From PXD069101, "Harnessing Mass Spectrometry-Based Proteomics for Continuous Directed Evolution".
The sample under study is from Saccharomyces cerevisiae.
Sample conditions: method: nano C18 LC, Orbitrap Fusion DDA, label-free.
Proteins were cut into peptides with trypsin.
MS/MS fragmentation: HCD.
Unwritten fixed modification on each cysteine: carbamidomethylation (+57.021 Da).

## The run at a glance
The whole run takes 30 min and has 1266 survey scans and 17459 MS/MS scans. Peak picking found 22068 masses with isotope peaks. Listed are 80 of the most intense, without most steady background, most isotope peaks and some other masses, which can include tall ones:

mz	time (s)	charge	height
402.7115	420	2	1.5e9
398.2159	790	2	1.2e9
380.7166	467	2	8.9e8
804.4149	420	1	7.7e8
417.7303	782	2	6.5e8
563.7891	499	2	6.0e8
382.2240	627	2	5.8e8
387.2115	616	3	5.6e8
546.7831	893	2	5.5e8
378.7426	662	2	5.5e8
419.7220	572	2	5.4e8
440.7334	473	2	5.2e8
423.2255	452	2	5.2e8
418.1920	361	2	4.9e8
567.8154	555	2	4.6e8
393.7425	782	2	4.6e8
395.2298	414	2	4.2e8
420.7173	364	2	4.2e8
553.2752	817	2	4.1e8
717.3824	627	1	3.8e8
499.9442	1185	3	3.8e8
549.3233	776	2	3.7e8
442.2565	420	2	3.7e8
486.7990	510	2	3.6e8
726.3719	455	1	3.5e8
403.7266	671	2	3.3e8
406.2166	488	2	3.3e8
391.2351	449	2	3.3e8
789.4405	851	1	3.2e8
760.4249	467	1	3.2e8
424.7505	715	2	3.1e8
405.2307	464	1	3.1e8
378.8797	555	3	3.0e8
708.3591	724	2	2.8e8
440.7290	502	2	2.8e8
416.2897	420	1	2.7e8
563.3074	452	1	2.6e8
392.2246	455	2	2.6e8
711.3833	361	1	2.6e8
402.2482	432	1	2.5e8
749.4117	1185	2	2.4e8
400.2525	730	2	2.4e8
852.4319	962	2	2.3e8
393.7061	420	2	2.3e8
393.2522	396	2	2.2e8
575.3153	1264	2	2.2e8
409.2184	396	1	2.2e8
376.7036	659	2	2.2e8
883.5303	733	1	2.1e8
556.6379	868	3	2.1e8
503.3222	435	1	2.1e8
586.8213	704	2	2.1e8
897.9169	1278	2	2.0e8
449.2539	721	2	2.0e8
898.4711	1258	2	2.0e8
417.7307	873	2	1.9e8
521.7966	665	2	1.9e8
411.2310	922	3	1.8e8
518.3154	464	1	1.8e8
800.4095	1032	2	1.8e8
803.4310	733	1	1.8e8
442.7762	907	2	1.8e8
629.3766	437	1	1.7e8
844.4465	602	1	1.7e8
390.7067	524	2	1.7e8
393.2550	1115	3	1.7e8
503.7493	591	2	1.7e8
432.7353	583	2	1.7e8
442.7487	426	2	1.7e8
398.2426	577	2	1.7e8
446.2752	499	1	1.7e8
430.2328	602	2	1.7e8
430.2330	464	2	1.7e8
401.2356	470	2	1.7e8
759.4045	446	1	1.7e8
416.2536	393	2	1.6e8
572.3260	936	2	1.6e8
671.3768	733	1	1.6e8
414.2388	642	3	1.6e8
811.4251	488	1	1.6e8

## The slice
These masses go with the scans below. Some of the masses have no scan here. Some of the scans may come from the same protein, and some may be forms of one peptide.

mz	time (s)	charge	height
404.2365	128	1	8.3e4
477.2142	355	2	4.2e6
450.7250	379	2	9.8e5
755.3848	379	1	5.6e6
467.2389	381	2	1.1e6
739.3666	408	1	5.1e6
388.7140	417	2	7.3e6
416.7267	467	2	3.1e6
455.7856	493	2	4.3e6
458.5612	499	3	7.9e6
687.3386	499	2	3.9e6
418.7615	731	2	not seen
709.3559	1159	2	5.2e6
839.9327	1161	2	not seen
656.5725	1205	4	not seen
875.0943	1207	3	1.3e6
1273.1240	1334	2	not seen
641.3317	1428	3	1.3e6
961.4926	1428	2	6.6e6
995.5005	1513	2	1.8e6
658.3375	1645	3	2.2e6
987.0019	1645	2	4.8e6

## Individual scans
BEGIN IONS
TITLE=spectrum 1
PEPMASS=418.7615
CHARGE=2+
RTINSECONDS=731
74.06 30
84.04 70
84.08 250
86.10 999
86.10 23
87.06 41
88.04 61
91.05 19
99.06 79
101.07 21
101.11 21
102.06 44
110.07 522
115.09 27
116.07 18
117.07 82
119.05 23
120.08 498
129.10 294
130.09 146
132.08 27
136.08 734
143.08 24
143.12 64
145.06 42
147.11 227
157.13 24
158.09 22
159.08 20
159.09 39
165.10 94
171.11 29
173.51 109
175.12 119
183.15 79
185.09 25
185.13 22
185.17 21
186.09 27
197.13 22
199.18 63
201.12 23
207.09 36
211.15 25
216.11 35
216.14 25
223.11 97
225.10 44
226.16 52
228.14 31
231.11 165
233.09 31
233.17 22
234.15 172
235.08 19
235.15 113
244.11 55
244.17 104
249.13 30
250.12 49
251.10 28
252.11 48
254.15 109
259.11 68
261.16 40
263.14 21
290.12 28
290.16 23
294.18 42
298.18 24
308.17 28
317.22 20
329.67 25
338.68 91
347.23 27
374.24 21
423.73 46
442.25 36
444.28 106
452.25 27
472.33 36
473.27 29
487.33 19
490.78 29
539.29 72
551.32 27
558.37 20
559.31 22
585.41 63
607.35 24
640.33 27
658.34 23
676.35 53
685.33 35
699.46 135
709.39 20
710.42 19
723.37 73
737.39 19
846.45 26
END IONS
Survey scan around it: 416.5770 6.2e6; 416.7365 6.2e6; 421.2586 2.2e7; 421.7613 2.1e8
Fragment ions: 175.12 y1; 472.33 y4; 585.41 y5; 699.46 y6; 252.11 b2; 158.09 y1-NH3; 235.08 b2-NH3; 86.10 imm L/I; 87.06 imm N; 110.07 imm H
Likeliest peptide: HNILALR
Probability: 0.95
From: T-complex protein 1 subunit zeta (CCT6, P39079)

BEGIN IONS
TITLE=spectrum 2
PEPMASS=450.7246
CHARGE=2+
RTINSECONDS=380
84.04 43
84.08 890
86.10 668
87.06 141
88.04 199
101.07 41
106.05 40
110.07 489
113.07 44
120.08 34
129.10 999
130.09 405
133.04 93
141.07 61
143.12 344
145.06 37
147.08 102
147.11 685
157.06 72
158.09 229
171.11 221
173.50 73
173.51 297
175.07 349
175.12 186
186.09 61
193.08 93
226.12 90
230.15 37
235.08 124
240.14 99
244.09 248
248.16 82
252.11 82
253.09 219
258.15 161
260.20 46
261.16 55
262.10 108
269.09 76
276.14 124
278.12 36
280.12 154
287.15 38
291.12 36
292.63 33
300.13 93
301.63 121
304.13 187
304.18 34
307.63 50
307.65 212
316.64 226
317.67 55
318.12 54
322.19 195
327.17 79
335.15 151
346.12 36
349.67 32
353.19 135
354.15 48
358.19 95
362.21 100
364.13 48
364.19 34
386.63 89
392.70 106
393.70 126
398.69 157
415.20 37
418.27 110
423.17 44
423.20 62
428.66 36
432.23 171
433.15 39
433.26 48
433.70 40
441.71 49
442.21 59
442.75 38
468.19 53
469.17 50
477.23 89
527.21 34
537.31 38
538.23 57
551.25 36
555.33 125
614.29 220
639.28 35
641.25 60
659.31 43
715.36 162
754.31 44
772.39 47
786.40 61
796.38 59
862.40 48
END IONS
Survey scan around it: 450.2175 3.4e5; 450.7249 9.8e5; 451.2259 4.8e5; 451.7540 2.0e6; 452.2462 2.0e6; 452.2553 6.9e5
Fragment ions: 147.11 y1; 260.20 y2; 418.27 y4; 555.33 y5; 715.36 y6; 358.19 y6²⁺; 786.40 y7; 393.70 y7²⁺; 186.09 b2; 346.12 b3; 641.25 b6; 129.10 y1-H2O; 130.09 y1-NH3; 537.31 y5-H2O; 349.67 y6-NH3²⁺; 87.06 a1; 158.09 a2; 318.12 a3; 441.71 precursor-H2O²⁺; 442.21 precursor-NH3²⁺; 84.08 imm K-NH3; 86.10 imm L/I; 110.07 imm H; 133.04 imm C(cam)
Likeliest peptide: NACHGTIK
Probability: 0.99
From: Ceramide-binding protein SVF1 (SVF1, Q05515)

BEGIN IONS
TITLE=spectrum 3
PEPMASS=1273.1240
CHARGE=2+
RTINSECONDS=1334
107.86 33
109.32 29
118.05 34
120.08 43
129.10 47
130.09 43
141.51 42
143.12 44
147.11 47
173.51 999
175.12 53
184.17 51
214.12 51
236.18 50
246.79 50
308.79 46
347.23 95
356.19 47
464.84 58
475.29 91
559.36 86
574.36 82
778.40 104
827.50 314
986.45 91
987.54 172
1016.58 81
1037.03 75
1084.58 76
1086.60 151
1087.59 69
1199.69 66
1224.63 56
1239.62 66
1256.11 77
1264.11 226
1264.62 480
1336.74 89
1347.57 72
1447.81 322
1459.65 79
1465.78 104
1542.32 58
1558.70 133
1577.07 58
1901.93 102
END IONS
Fragment ions: 147.11 y1; 347.23 y3; 475.29 y4; 574.36 y5; 827.50 y8; 987.54 y9; 1086.60 y10; 1199.69 y11; 1336.74 y12; 1465.78 y13; 1459.65 b13; 1558.70 b14; 986.45 b18²⁺; 129.10 y1-H2O; 130.09 y1-NH3; 1264.11 precursor-H2O²⁺; 1264.62 precursor-NH3²⁺
Likeliest peptide: ENTEGEYSGIEHIVCPGVVQSIK
Probability: 0.90
From: Isocitrate dehydrogenase [NAD] subunit 2, mitochondrial (IDH2, P28241)

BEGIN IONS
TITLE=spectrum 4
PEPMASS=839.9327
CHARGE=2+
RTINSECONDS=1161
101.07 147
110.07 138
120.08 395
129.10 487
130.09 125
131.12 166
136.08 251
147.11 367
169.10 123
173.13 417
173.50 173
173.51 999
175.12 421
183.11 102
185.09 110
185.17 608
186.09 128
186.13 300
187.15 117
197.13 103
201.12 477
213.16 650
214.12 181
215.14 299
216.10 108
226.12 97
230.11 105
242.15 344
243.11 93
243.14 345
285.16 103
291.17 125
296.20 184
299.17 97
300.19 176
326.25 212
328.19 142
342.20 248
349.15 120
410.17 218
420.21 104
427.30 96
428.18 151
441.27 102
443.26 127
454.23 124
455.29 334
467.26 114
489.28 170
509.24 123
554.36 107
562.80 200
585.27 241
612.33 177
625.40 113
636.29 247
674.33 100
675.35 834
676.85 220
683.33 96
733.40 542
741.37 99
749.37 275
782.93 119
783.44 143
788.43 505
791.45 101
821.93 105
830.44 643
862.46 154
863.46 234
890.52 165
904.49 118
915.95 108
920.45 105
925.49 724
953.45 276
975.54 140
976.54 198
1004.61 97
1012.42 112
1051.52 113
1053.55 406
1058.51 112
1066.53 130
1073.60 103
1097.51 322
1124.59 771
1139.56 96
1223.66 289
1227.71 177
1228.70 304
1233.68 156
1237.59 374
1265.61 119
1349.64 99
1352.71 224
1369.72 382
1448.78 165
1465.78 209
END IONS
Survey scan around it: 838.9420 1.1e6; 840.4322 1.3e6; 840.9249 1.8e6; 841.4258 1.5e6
Fragment ions: 147.11 y1; 291.17 y3; 454.23 y4; 585.27 y5; 741.37 y7; 953.45 y9; 1066.53 y10; 1237.59 y12; 683.33 y13²⁺; 201.12 b2; 129.10 y1-H2O; 130.09 y1-NH3; 674.33 y13-H2O²⁺; 183.11 b2-H2O; 296.20 b3-H2O; 173.13 a2; 101.07 imm Q; 136.08 imm Y
Likeliest peptide: VTLQGNLDPGVMYGSK
Probability: 0.90
From: Uroporphyrinogen decarboxylase (HEM12, P32347)

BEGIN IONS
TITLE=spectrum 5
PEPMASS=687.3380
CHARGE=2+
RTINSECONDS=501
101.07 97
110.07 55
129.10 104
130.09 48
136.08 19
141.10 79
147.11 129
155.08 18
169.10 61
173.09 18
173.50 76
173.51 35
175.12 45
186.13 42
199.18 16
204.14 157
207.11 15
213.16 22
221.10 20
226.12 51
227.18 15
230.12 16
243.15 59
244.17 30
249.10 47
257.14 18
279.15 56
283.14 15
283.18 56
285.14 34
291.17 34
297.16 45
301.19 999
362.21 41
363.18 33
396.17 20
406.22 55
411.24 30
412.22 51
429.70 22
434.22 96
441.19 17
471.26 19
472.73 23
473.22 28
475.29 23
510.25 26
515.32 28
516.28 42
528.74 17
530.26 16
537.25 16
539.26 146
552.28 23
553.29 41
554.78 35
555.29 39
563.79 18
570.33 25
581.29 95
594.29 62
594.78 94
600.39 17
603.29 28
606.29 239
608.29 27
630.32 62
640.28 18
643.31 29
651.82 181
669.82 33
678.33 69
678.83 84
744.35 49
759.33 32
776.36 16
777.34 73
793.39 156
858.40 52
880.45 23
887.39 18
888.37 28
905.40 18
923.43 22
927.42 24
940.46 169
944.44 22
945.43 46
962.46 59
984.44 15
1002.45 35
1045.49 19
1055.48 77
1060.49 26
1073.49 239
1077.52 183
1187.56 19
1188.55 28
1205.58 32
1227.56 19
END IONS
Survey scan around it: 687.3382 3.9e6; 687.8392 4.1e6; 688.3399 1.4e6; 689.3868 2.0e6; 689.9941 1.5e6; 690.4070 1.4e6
Fragment ions: 147.11 y1; 204.14 y2; 301.19 y3; 516.28 y5; 630.32 y6; 793.39 y7; 940.46 y8; 1077.52 y9; 539.26 y9²⁺; 1205.58 y10; 603.29 y10²⁺; 651.82 y11²⁺; 169.10 b2; 297.16 b3; 434.22 b4; 581.29 b5; 744.35 b6; 858.40 b7; 429.70 b7²⁺; 945.43 b8; 473.22 b8²⁺; 1073.49 b9; 537.25 b9²⁺; 1227.56 b11; 129.10 y1-H2O; 130.09 y1-NH3; 186.13 y2-H2O; 283.18 y3-H2O; 411.24 y4-H2O; 412.22 y4-NH3; 776.36 y7-NH3; 923.43 y8-NH3; 1060.49 y9-NH3; 530.26 y9-H2O²⁺; 1187.56 y10-H2O; 1188.55 y10-NH3; 594.29 y10-H2O²⁺; 594.78 y10-NH3²⁺; 643.31 y11-NH3²⁺; 279.15 b3-H2O; 927.42 b8-H2O; 1055.48 b9-H2O; 141.10 a2; 406.22 a4; 553.29 a5; 1045.49 a9; 678.33 precursor-H2O²⁺; 678.83 precursor-NH3²⁺; 155.08 PG internal; 226.12 PQ internal; 257.14 HF-CO internal; 283.14 QPG internal; 285.14 HF internal; 363.18 PQH internal; 510.25 PQHF internal; 101.07 imm Q; 110.07 imm H; 136.08 imm Y
Likeliest peptide: APQHFYNSQPGK
Probability: 0.99
From: Acetyl-coenzyme A synthetase 2 (ACS2, P52910)

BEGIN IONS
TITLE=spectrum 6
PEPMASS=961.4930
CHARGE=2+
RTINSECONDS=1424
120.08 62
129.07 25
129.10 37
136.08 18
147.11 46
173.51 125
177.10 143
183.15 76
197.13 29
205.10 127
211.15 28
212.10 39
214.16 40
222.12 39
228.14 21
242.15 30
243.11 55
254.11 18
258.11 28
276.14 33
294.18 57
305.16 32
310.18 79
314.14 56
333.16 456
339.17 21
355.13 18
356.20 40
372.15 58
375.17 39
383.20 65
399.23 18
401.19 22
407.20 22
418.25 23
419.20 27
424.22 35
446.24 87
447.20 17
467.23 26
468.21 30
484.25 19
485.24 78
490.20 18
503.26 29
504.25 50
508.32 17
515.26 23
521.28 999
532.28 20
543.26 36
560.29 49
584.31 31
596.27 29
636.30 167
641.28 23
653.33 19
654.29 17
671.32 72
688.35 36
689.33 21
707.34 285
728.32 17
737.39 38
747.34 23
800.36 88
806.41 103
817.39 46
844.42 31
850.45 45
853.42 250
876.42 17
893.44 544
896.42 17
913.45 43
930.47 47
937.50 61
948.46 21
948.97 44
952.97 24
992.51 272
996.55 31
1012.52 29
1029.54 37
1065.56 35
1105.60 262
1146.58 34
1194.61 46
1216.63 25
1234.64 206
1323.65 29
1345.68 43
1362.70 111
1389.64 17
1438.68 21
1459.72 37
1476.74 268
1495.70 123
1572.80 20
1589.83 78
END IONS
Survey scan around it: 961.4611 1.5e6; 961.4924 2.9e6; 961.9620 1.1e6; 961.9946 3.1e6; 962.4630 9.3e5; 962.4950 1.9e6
Fragment ions: 147.11 y1; 310.18 y2; 424.22 y3; 521.28 y4; 636.30 y5; 707.34 y6; 806.41 y7; 893.44 y8; 992.51 y9; 1105.60 y10; 1234.64 y11; 1362.70 y12; 1476.74 y13; 1589.83 y14; 205.10 b2; 333.16 b3; 446.24 b4; 560.29 b5; 688.35 b6; 817.39 b7; 930.47 b8; 1029.54 b9; 129.10 y1-H2O; 407.20 y3-NH3; 503.26 y4-H2O; 504.25 y4-NH3; 689.33 y6-H2O; 876.42 y8-NH3; 1216.63 y11-H2O; 1345.68 y12-NH3; 1459.72 y13-NH3; 1572.80 y14-NH3; 543.26 b5-NH3; 671.32 b6-NH3; 800.36 b7-NH3; 913.45 b8-NH3; 1012.52 b9-NH3; 177.10 a2; 305.16 a3; 418.25 a4; 952.97 precursor-NH3²⁺; 212.10 PN internal; 214.16 QI-CO internal; 228.14 IN internal; 242.15 QI internal; 243.11 NQ internal; 258.11 QE internal; 276.14 FQ internal; 356.20 QIN internal; 372.15 NQE internal; 375.17 PNY internal; 383.20 VADP internal; 485.24 INQE internal; 490.20 DPNY internal; 120.08 imm F; 136.08 imm Y
Likeliest peptide: GFQINQELVSVADPNYK
Probability: 0.99
From: Ornithine carbamoyltransferase (ARG3, P05150)
Probably co-isolated: TDPIGDEEQSINDTIFK [z=2] - 294.18 y2; 314.14 b3; 508.32 y4; 728.32 b7; 737.39 y6; 937.50 y8; 1065.56 y9; 1194.61 y10; 1323.65 y11; 1438.68 y12; 1495.70 y13

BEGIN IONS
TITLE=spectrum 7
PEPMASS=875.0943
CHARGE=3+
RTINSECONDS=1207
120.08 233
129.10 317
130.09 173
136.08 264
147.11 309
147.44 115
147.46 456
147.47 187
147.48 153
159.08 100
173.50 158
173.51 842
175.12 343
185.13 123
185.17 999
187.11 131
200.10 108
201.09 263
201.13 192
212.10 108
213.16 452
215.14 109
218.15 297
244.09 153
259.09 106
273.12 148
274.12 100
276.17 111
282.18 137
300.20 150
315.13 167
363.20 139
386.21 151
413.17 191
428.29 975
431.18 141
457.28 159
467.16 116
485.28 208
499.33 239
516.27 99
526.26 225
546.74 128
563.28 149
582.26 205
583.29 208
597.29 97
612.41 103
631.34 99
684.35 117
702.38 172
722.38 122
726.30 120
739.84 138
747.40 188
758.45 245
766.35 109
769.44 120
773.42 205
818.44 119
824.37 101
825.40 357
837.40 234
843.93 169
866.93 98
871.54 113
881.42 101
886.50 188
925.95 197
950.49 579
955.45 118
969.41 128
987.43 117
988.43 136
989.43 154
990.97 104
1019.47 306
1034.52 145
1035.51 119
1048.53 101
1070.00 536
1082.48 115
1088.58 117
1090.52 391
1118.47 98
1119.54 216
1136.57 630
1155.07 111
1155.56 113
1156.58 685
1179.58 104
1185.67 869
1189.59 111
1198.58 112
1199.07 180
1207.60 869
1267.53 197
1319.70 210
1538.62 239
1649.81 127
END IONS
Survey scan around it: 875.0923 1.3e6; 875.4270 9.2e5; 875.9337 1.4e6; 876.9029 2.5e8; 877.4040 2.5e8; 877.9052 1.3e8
Fragment ions: 175.12 y1; 684.35 y6; 1649.81 y14; 825.40 y14²⁺; 990.97 y17²⁺; 1019.47 y18²⁺; 1070.00 y19²⁺; 1119.54 y20²⁺; 1155.07 y21²⁺; 1198.58 y22²⁺; 386.21 b5; 485.28 b6; 273.12 y2-NH3; 881.42 y15-NH3²⁺; 1189.59 y22-H2O²⁺; 457.28 a6; 136.08 imm Y; 1199.07 y22²⁺ 13C
Likeliest peptide: GGISAVTGMAEPEYGKDYIHSVADR
Probability: 0.90
From: Ceramide-binding protein SVF1 (SVF1, Q05515)

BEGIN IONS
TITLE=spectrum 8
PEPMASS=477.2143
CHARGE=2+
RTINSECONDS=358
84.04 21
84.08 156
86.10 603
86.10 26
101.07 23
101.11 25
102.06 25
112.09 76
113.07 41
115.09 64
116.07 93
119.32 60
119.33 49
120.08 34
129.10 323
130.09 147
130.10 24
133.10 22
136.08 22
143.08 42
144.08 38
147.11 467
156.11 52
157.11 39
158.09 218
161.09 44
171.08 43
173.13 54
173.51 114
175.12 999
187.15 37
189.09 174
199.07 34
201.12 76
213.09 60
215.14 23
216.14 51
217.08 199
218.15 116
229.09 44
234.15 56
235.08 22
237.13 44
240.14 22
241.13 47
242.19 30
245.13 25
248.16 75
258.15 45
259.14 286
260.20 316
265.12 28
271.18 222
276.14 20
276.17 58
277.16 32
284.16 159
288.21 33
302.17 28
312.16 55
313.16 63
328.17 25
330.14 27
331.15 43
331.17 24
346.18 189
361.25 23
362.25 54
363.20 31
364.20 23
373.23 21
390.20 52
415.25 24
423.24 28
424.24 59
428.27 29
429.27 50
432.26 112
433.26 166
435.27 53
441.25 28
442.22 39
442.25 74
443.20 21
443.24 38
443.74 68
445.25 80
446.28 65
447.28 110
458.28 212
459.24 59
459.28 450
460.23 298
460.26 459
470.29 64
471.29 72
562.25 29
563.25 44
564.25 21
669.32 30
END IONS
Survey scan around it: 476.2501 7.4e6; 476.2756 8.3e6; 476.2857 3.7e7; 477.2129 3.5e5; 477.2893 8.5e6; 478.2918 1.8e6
Fragment ions: no ion series assigned
Likeliest peptide: unknown

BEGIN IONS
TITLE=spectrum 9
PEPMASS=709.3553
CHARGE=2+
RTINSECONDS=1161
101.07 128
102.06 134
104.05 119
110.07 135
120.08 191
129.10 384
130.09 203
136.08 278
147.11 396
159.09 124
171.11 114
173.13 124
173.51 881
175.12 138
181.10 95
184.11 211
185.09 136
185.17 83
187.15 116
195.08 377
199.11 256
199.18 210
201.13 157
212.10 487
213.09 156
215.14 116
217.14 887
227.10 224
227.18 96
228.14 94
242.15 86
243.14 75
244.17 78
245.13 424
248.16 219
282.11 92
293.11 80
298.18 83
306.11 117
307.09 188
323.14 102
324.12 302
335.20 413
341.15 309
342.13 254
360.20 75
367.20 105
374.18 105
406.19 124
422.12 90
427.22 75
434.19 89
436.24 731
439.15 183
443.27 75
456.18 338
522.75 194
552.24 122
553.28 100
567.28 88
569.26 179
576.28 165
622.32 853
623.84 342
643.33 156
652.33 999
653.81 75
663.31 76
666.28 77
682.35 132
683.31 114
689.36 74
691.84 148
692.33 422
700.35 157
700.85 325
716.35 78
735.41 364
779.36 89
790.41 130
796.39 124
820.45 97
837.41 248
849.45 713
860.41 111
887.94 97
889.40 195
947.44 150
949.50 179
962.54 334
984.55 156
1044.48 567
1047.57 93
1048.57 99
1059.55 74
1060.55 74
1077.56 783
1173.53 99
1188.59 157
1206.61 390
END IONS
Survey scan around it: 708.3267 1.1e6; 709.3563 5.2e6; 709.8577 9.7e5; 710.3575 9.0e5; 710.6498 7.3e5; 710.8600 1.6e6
Fragment ions: 147.11 y1; 248.16 y2; 335.20 y3; 436.24 y4; 622.32 y5; 735.41 y6; 849.45 y7; 962.54 y8; 1077.56 y9; 1206.61 y10; 652.33 y11²⁺; 212.10 b2; 341.15 b3; 456.18 b4; 569.26 b5; 796.39 b7; 129.10 y1-H2O; 130.09 y1-NH3; 1059.55 y9-H2O; 1060.55 y9-NH3; 1188.59 y10-H2O; 643.33 y11-H2O²⁺; 195.08 b2-NH3; 323.14 b3-H2O; 324.12 b3-NH3; 439.15 b4-NH3; 552.24 b5-NH3; 666.28 b6-NH3; 779.36 b7-NH3; 184.11 a2; 700.35 precursor-H2O²⁺; 199.11 PE-CO internal; 227.10 PE internal; 228.14 LN internal; 342.13 PED internal; 682.35 PEDLNI internal; 102.06 imm E; 159.09 imm W
Likeliest peptide: NPEDLNIWTSTK
Probability: 0.99
From: Ceramide-binding protein SVF1 (SVF1, Q05515)

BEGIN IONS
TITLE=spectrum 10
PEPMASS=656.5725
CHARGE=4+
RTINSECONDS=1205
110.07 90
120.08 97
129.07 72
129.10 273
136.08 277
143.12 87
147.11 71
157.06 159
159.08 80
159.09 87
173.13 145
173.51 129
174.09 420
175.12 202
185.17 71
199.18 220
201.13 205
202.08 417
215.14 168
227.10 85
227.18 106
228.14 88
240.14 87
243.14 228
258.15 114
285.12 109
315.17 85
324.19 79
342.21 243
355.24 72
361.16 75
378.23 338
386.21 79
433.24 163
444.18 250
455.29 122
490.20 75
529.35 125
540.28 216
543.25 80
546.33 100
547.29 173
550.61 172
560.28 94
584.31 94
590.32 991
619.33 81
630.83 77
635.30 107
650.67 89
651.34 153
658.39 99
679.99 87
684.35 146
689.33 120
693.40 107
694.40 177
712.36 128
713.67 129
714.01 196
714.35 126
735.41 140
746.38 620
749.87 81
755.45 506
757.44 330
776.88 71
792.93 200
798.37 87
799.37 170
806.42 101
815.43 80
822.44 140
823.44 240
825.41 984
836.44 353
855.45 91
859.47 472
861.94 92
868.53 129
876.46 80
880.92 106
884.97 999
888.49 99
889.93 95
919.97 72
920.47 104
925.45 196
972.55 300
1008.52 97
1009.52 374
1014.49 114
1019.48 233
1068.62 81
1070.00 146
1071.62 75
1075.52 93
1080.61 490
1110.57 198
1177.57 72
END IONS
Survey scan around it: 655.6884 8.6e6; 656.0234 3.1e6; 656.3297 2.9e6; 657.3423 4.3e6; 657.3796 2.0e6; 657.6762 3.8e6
The same neutral mass as scan 7, at another charge and at about the same time. Shared peaks include scan 7's b5, y1, y6, y14²⁺, y18²⁺ and y19²⁺.
Fragment ions: 175.12 y1; 547.29 y5; 684.35 y6; 1075.52 y9; 630.83 y11²⁺; 712.36 y12²⁺; 776.88 y13²⁺; 825.41 y14²⁺; 550.61 y14³⁺; 889.93 y15²⁺; 925.45 y16²⁺; 1019.48 y18²⁺; 679.99 y18³⁺; 1070.00 y19²⁺; 713.67 y19³⁺; 228.14 b3; 315.17 b4; 386.21 b5; 880.92 y15-H2O²⁺; 240.14 GIS-H2O internal; 258.15 GIS internal; 361.16 TGMA internal; 110.07 imm H; 136.08 imm Y; 714.01 y19³⁺ 13C
Likeliest peptide: GGISAVTGMAEPEYGKDYIHSVADR
Probability: 0.99
From: Ceramide-binding protein SVF1 (SVF1, Q05515)

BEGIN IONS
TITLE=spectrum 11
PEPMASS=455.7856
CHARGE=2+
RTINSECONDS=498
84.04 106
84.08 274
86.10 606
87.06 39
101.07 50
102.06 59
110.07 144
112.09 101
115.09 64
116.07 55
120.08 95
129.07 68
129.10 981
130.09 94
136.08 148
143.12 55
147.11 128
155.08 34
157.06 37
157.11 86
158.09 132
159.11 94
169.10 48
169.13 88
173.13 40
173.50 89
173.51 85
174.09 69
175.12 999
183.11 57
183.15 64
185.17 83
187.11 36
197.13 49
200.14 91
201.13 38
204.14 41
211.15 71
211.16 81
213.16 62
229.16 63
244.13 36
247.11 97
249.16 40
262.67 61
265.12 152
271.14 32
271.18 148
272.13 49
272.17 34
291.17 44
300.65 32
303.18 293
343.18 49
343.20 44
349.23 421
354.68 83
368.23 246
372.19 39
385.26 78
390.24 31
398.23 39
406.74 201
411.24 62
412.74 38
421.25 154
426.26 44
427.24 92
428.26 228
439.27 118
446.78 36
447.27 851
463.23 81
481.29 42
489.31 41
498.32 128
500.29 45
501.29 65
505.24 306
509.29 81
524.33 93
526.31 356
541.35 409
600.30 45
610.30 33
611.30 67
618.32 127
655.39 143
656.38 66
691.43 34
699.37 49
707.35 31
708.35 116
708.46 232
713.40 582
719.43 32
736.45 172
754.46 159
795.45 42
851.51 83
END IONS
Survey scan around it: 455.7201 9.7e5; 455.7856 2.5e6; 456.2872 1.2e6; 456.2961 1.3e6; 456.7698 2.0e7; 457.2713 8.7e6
Fragment ions: 175.12 y1; 272.17 y2; 385.26 y3; 754.46 y6; 526.31 b4; 736.45 b6; 157.11 y1-H2O; 158.09 y1-NH3; 368.23 y3-NH3; 509.29 b4-NH3; 719.43 b6-NH3; 498.32 a4; 708.46 a6; 446.78 precursor-H2O²⁺; 447.27 precursor-NH3²⁺; 84.04 imm Q-NH3; 86.10 imm L/I; 101.07 imm Q; 112.09 imm R-NH3
Likeliest peptide: RQLQIPR
Probability: 0.85
From: Deadenylation-dependent mRNA-decapping factor PAT1 (PAT1, P25644)
Probably co-isolated: AKGDIPGVR [z=2] - 200.14 b2; 372.19 b4; 428.26 y4; 541.35 y5; 656.38 y6; 713.40 y7

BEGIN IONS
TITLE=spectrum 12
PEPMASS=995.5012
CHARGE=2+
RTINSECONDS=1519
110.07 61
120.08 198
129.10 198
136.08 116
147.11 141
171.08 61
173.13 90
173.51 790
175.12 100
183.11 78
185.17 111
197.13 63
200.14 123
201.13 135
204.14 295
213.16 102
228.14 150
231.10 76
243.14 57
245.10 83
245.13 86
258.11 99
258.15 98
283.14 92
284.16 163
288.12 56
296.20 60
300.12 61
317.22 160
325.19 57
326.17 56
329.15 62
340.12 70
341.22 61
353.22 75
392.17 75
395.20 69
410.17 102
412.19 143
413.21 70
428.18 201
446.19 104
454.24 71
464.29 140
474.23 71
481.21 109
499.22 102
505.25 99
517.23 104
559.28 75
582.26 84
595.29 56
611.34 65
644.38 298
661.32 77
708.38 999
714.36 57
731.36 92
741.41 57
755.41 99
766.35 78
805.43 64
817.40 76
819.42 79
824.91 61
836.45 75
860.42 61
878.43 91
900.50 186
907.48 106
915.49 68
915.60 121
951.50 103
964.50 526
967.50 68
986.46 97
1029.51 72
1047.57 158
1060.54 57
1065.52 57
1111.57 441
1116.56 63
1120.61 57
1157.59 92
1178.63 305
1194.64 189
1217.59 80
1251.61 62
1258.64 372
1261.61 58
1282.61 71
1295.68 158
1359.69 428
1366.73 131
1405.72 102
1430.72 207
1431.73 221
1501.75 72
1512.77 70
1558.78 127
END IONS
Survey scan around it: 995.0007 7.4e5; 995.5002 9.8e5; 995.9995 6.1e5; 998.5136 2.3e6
Fragment ions: 147.11 y1; 204.14 y2; 317.22 y3; 464.29 y4; 708.38 y6; 836.45 y7; 907.48 y8; 964.50 y9; 1111.57 y10; 1258.64 y11; 1359.69 y12; 1430.72 y13; 1501.75 y14; 1558.78 y15; 201.13 b2; 559.28 b6; 731.36 b8; 878.43 b9; 129.10 y1-H2O; 644.38 y6-CH4SO; 819.42 y7-NH3; 900.50 y9-CH4SO; 474.23 y9-NH3²⁺; 1047.57 y10-CH4SO; 1194.64 y11-CH4SO; 1295.68 y12-CH4SO; 1366.73 y13-CH4SO; 183.11 b2-H2O; 284.16 b3-H2O; 860.42 b9-H2O; 173.13 a2; 231.10 TE internal; 245.10 PM(+15.99) internal; 258.11 EGA internal; 288.12 TEG internal; 329.15 EGAA internal; 392.17 PM(+15.99)F internal; 505.25 PM(+15.99)FL internal; 120.08 imm F; 1431.73 y13 13C
Likeliest peptide: ISTEGAATFFGAQPM(+15.99)FLGK at M+1
Probability: 0.98
From: Ornithine carbamoyltransferase (ARG3, P05150)

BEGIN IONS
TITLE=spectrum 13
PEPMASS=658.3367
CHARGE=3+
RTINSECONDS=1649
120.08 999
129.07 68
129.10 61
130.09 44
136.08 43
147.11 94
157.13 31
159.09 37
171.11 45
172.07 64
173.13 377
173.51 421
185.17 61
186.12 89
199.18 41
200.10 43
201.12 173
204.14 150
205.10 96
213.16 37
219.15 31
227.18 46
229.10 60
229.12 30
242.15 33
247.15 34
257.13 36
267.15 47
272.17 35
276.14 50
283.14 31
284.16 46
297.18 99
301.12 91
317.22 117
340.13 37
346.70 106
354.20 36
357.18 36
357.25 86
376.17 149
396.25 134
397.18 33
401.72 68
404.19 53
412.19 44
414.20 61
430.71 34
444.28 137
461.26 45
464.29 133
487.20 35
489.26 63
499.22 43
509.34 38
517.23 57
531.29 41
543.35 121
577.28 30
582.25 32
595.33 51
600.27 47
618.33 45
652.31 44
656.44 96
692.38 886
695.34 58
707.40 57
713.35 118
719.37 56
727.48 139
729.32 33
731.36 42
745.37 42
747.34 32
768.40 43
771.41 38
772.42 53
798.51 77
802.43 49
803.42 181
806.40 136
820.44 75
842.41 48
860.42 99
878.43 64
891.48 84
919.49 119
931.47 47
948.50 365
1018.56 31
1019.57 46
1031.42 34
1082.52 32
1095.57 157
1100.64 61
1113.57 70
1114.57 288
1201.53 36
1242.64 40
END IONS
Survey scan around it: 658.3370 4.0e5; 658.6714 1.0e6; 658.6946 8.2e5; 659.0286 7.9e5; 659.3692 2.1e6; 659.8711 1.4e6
Fragment ions: 147.11 y1; 204.14 y2; 317.22 y3; 464.29 y4; 595.33 y5; 692.38 y6; 346.70 y6²⁺; 820.44 y7; 891.48 y8; 948.50 y9; 1095.57 y10; 1242.64 y11; 201.12 b2; 731.36 b8; 878.43 b9; 1082.52 b11; 129.10 y1-H2O; 130.09 y1-NH3; 186.12 y2-H2O; 803.42 y7-NH3; 931.47 y9-NH3; 284.16 b3-H2O; 713.35 b8-H2O; 860.42 b9-H2O; 173.13 a2; 129.07 GA internal; 171.11 LG internal; 200.10 AQ internal; 205.10 FG internal; 229.10 PM internal; 257.13 GAQ internal; 276.14 FGA internal; 376.17 PMF internal; 404.19 FGAQ internal; 489.26 PMFL internal; 120.08 imm F
Likeliest peptide: ISTEGAATFFGAQPMFLGK
Probability: 0.99
From: Ornithine carbamoyltransferase (ARG3, P05150)

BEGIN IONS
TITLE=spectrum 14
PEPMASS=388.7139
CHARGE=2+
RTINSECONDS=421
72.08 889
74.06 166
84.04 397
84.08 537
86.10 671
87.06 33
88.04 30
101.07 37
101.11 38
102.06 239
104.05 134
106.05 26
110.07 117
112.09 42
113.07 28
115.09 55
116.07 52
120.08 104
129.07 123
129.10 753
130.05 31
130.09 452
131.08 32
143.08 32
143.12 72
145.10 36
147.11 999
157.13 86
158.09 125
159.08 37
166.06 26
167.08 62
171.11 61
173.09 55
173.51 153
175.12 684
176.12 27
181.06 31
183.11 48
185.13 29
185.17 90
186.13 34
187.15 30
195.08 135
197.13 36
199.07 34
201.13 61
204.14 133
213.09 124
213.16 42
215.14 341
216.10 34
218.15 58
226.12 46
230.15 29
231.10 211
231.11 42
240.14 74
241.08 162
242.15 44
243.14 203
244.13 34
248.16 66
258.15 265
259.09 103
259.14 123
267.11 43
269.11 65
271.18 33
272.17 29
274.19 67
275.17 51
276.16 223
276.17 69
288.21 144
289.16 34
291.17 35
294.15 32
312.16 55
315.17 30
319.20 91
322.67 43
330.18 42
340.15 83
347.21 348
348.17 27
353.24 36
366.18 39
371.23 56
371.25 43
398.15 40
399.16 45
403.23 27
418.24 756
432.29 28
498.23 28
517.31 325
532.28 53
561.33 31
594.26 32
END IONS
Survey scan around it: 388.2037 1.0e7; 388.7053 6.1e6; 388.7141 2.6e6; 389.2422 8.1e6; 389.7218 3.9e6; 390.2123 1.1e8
Fragment ions: 147.11 y1; 248.16 y2; 319.20 y3; 432.29 y4; 561.33 y5; 216.10 b2; 129.10 y1-H2O; 130.09 y1-NH3; 230.15 y2-H2O; 199.07 b2-NH3; 74.06 a1; 84.04 imm E-H2O; 84.08 imm K-NH3; 86.10 imm L/I; 87.06 imm N; 101.11 imm K; 102.06 imm E
Likeliest peptide: TNEIATK
Probability: 0.95
From: Tyrosine--tRNA ligase, cytoplasmic (TYS1, P36421)

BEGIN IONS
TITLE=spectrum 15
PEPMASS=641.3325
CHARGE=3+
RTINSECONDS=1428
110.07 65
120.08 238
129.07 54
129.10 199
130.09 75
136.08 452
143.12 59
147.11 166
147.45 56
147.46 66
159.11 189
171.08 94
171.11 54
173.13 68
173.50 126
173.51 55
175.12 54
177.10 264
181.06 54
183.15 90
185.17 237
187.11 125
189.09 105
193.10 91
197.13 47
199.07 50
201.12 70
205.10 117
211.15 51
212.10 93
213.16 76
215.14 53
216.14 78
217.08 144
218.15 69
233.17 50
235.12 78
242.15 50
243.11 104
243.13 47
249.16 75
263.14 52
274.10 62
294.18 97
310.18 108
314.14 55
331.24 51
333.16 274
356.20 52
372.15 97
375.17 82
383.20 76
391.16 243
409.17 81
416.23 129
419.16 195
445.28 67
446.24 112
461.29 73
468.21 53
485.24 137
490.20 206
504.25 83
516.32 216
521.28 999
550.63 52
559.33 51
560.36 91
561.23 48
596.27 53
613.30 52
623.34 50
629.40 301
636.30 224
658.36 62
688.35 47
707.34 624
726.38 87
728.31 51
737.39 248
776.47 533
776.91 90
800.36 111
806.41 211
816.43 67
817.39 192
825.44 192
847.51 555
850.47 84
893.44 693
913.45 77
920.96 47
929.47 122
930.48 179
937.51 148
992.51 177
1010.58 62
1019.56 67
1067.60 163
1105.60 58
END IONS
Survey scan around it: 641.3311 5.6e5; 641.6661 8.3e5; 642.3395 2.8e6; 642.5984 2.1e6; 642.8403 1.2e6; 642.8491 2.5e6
The same neutral mass as scan 6, in a different charge state and at about the same time. Recurring here: that scan's y2, y4, y5, y6, y7, y8, y9 and y10.
Fragment ions: 147.11 y1; 310.18 y2; 521.28 y4; 636.30 y5; 707.34 y6; 806.41 y7; 893.44 y8; 992.51 y9; 1105.60 y10; 205.10 b2; 333.16 b3; 446.24 b4; 688.35 b6; 817.39 b7; 930.48 b8; 129.10 y1-H2O; 130.09 y1-NH3; 504.25 y4-NH3; 800.36 b7-NH3; 913.45 b8-NH3; 177.10 a2; 356.20 QIN internal; 372.15 NQE internal; 375.17 PNY internal; 383.20 VADP internal; 485.24 INQE internal; 490.20 DPNY internal; 120.08 imm F; 136.08 imm Y
Likeliest peptide: GFQINQELVSVADPNYK
Probability: 0.99
From: Ornithine carbamoyltransferase (ARG3, P05150)

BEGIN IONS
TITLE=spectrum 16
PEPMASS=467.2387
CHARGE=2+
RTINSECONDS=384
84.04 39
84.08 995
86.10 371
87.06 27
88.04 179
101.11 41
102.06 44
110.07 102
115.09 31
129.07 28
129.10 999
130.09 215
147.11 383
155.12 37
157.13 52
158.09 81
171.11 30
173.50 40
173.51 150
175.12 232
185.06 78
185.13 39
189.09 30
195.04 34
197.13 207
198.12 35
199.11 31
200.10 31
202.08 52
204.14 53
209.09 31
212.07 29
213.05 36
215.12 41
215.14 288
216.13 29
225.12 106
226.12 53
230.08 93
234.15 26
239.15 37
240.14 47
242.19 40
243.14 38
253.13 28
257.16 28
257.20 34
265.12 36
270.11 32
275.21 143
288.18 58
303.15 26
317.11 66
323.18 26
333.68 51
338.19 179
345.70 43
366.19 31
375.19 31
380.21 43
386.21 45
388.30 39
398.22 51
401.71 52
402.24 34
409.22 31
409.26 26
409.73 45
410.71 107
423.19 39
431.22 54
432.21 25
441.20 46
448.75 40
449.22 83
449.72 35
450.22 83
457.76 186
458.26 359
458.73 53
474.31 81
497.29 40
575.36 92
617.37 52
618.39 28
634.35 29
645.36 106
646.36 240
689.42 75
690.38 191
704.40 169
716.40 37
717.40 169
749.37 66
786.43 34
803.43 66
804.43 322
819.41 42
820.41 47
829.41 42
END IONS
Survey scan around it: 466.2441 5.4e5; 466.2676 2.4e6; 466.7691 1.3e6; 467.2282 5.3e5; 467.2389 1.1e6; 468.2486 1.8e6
Fragment ions: 147.11 y1; 275.21 y2; 388.30 y3; 617.37 y5; 704.40 y6; 409.73 y7²⁺; 230.08 b2; 317.11 b3; 129.10 y1-H2O; 130.09 y1-NH3; 257.20 y2-H2O; 212.07 b2-H2O; 213.05 b2-NH3; 88.04 a1; 202.08 a2; 458.73 precursor-NH3²⁺; 84.08 imm K-NH3; 86.10 imm L/I; 87.06 imm N; 101.11 imm K
Likeliest peptide: DNSNDLKK
Probability: 0.99
From: tRNA pseudouridine synthase 1 (PUS1, Q12211)

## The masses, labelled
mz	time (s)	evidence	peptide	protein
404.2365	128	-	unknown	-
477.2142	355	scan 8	unknown	-
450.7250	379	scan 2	NACHGTIK	SVF1
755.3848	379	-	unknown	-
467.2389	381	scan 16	DNSNDLKK	PUS1
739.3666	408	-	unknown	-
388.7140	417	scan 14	TNEIATK	TYS1
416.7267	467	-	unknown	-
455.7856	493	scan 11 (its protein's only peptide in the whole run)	RQLQIPR	PAT1 (rests on one peptide)
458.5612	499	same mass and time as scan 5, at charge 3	APQHFYNSQPGK	ACS2
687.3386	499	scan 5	APQHFYNSQPGK	ACS2
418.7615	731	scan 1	HNILALR	CCT6
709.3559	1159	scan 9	NPEDLNIWTSTK	SVF1
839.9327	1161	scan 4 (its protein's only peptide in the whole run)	VTLQGNLDPGVMYGSK	HEM12 (rests on one peptide)
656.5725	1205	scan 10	GGISAVTGMAEPEYGKDYIHSVADR	SVF1
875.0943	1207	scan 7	GGISAVTGMAEPEYGKDYIHSVADR	SVF1
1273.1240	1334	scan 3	ENTEGEYSGIEHIVCPGVVQSIK	IDH2
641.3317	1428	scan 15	GFQINQELVSVADPNYK	ARG3
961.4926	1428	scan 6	GFQINQELVSVADPNYK	ARG3
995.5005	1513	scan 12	ISTEGAATFFGAQPM(+15.99)FLGK at M+1	ARG3
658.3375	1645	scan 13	ISTEGAATFFGAQPMFLGK	ARG3
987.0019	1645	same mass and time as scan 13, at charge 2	ISTEGAATFFGAQPMFLGK	ARG3

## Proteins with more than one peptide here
- Scans 2, 7, 9 and 10: 3 peptides of Ceramide-binding protein SVF1 (SVF1, Q05515). These scans cover residues 7-31, 99-110 and 189-196 of its 481 residues.
- Scans 6, 12, 13 and 15: 2 peptides of Ornithine carbamoyltransferase (ARG3, P05150). These scans cover residues 72-90 and 269-285 of its 338 residues.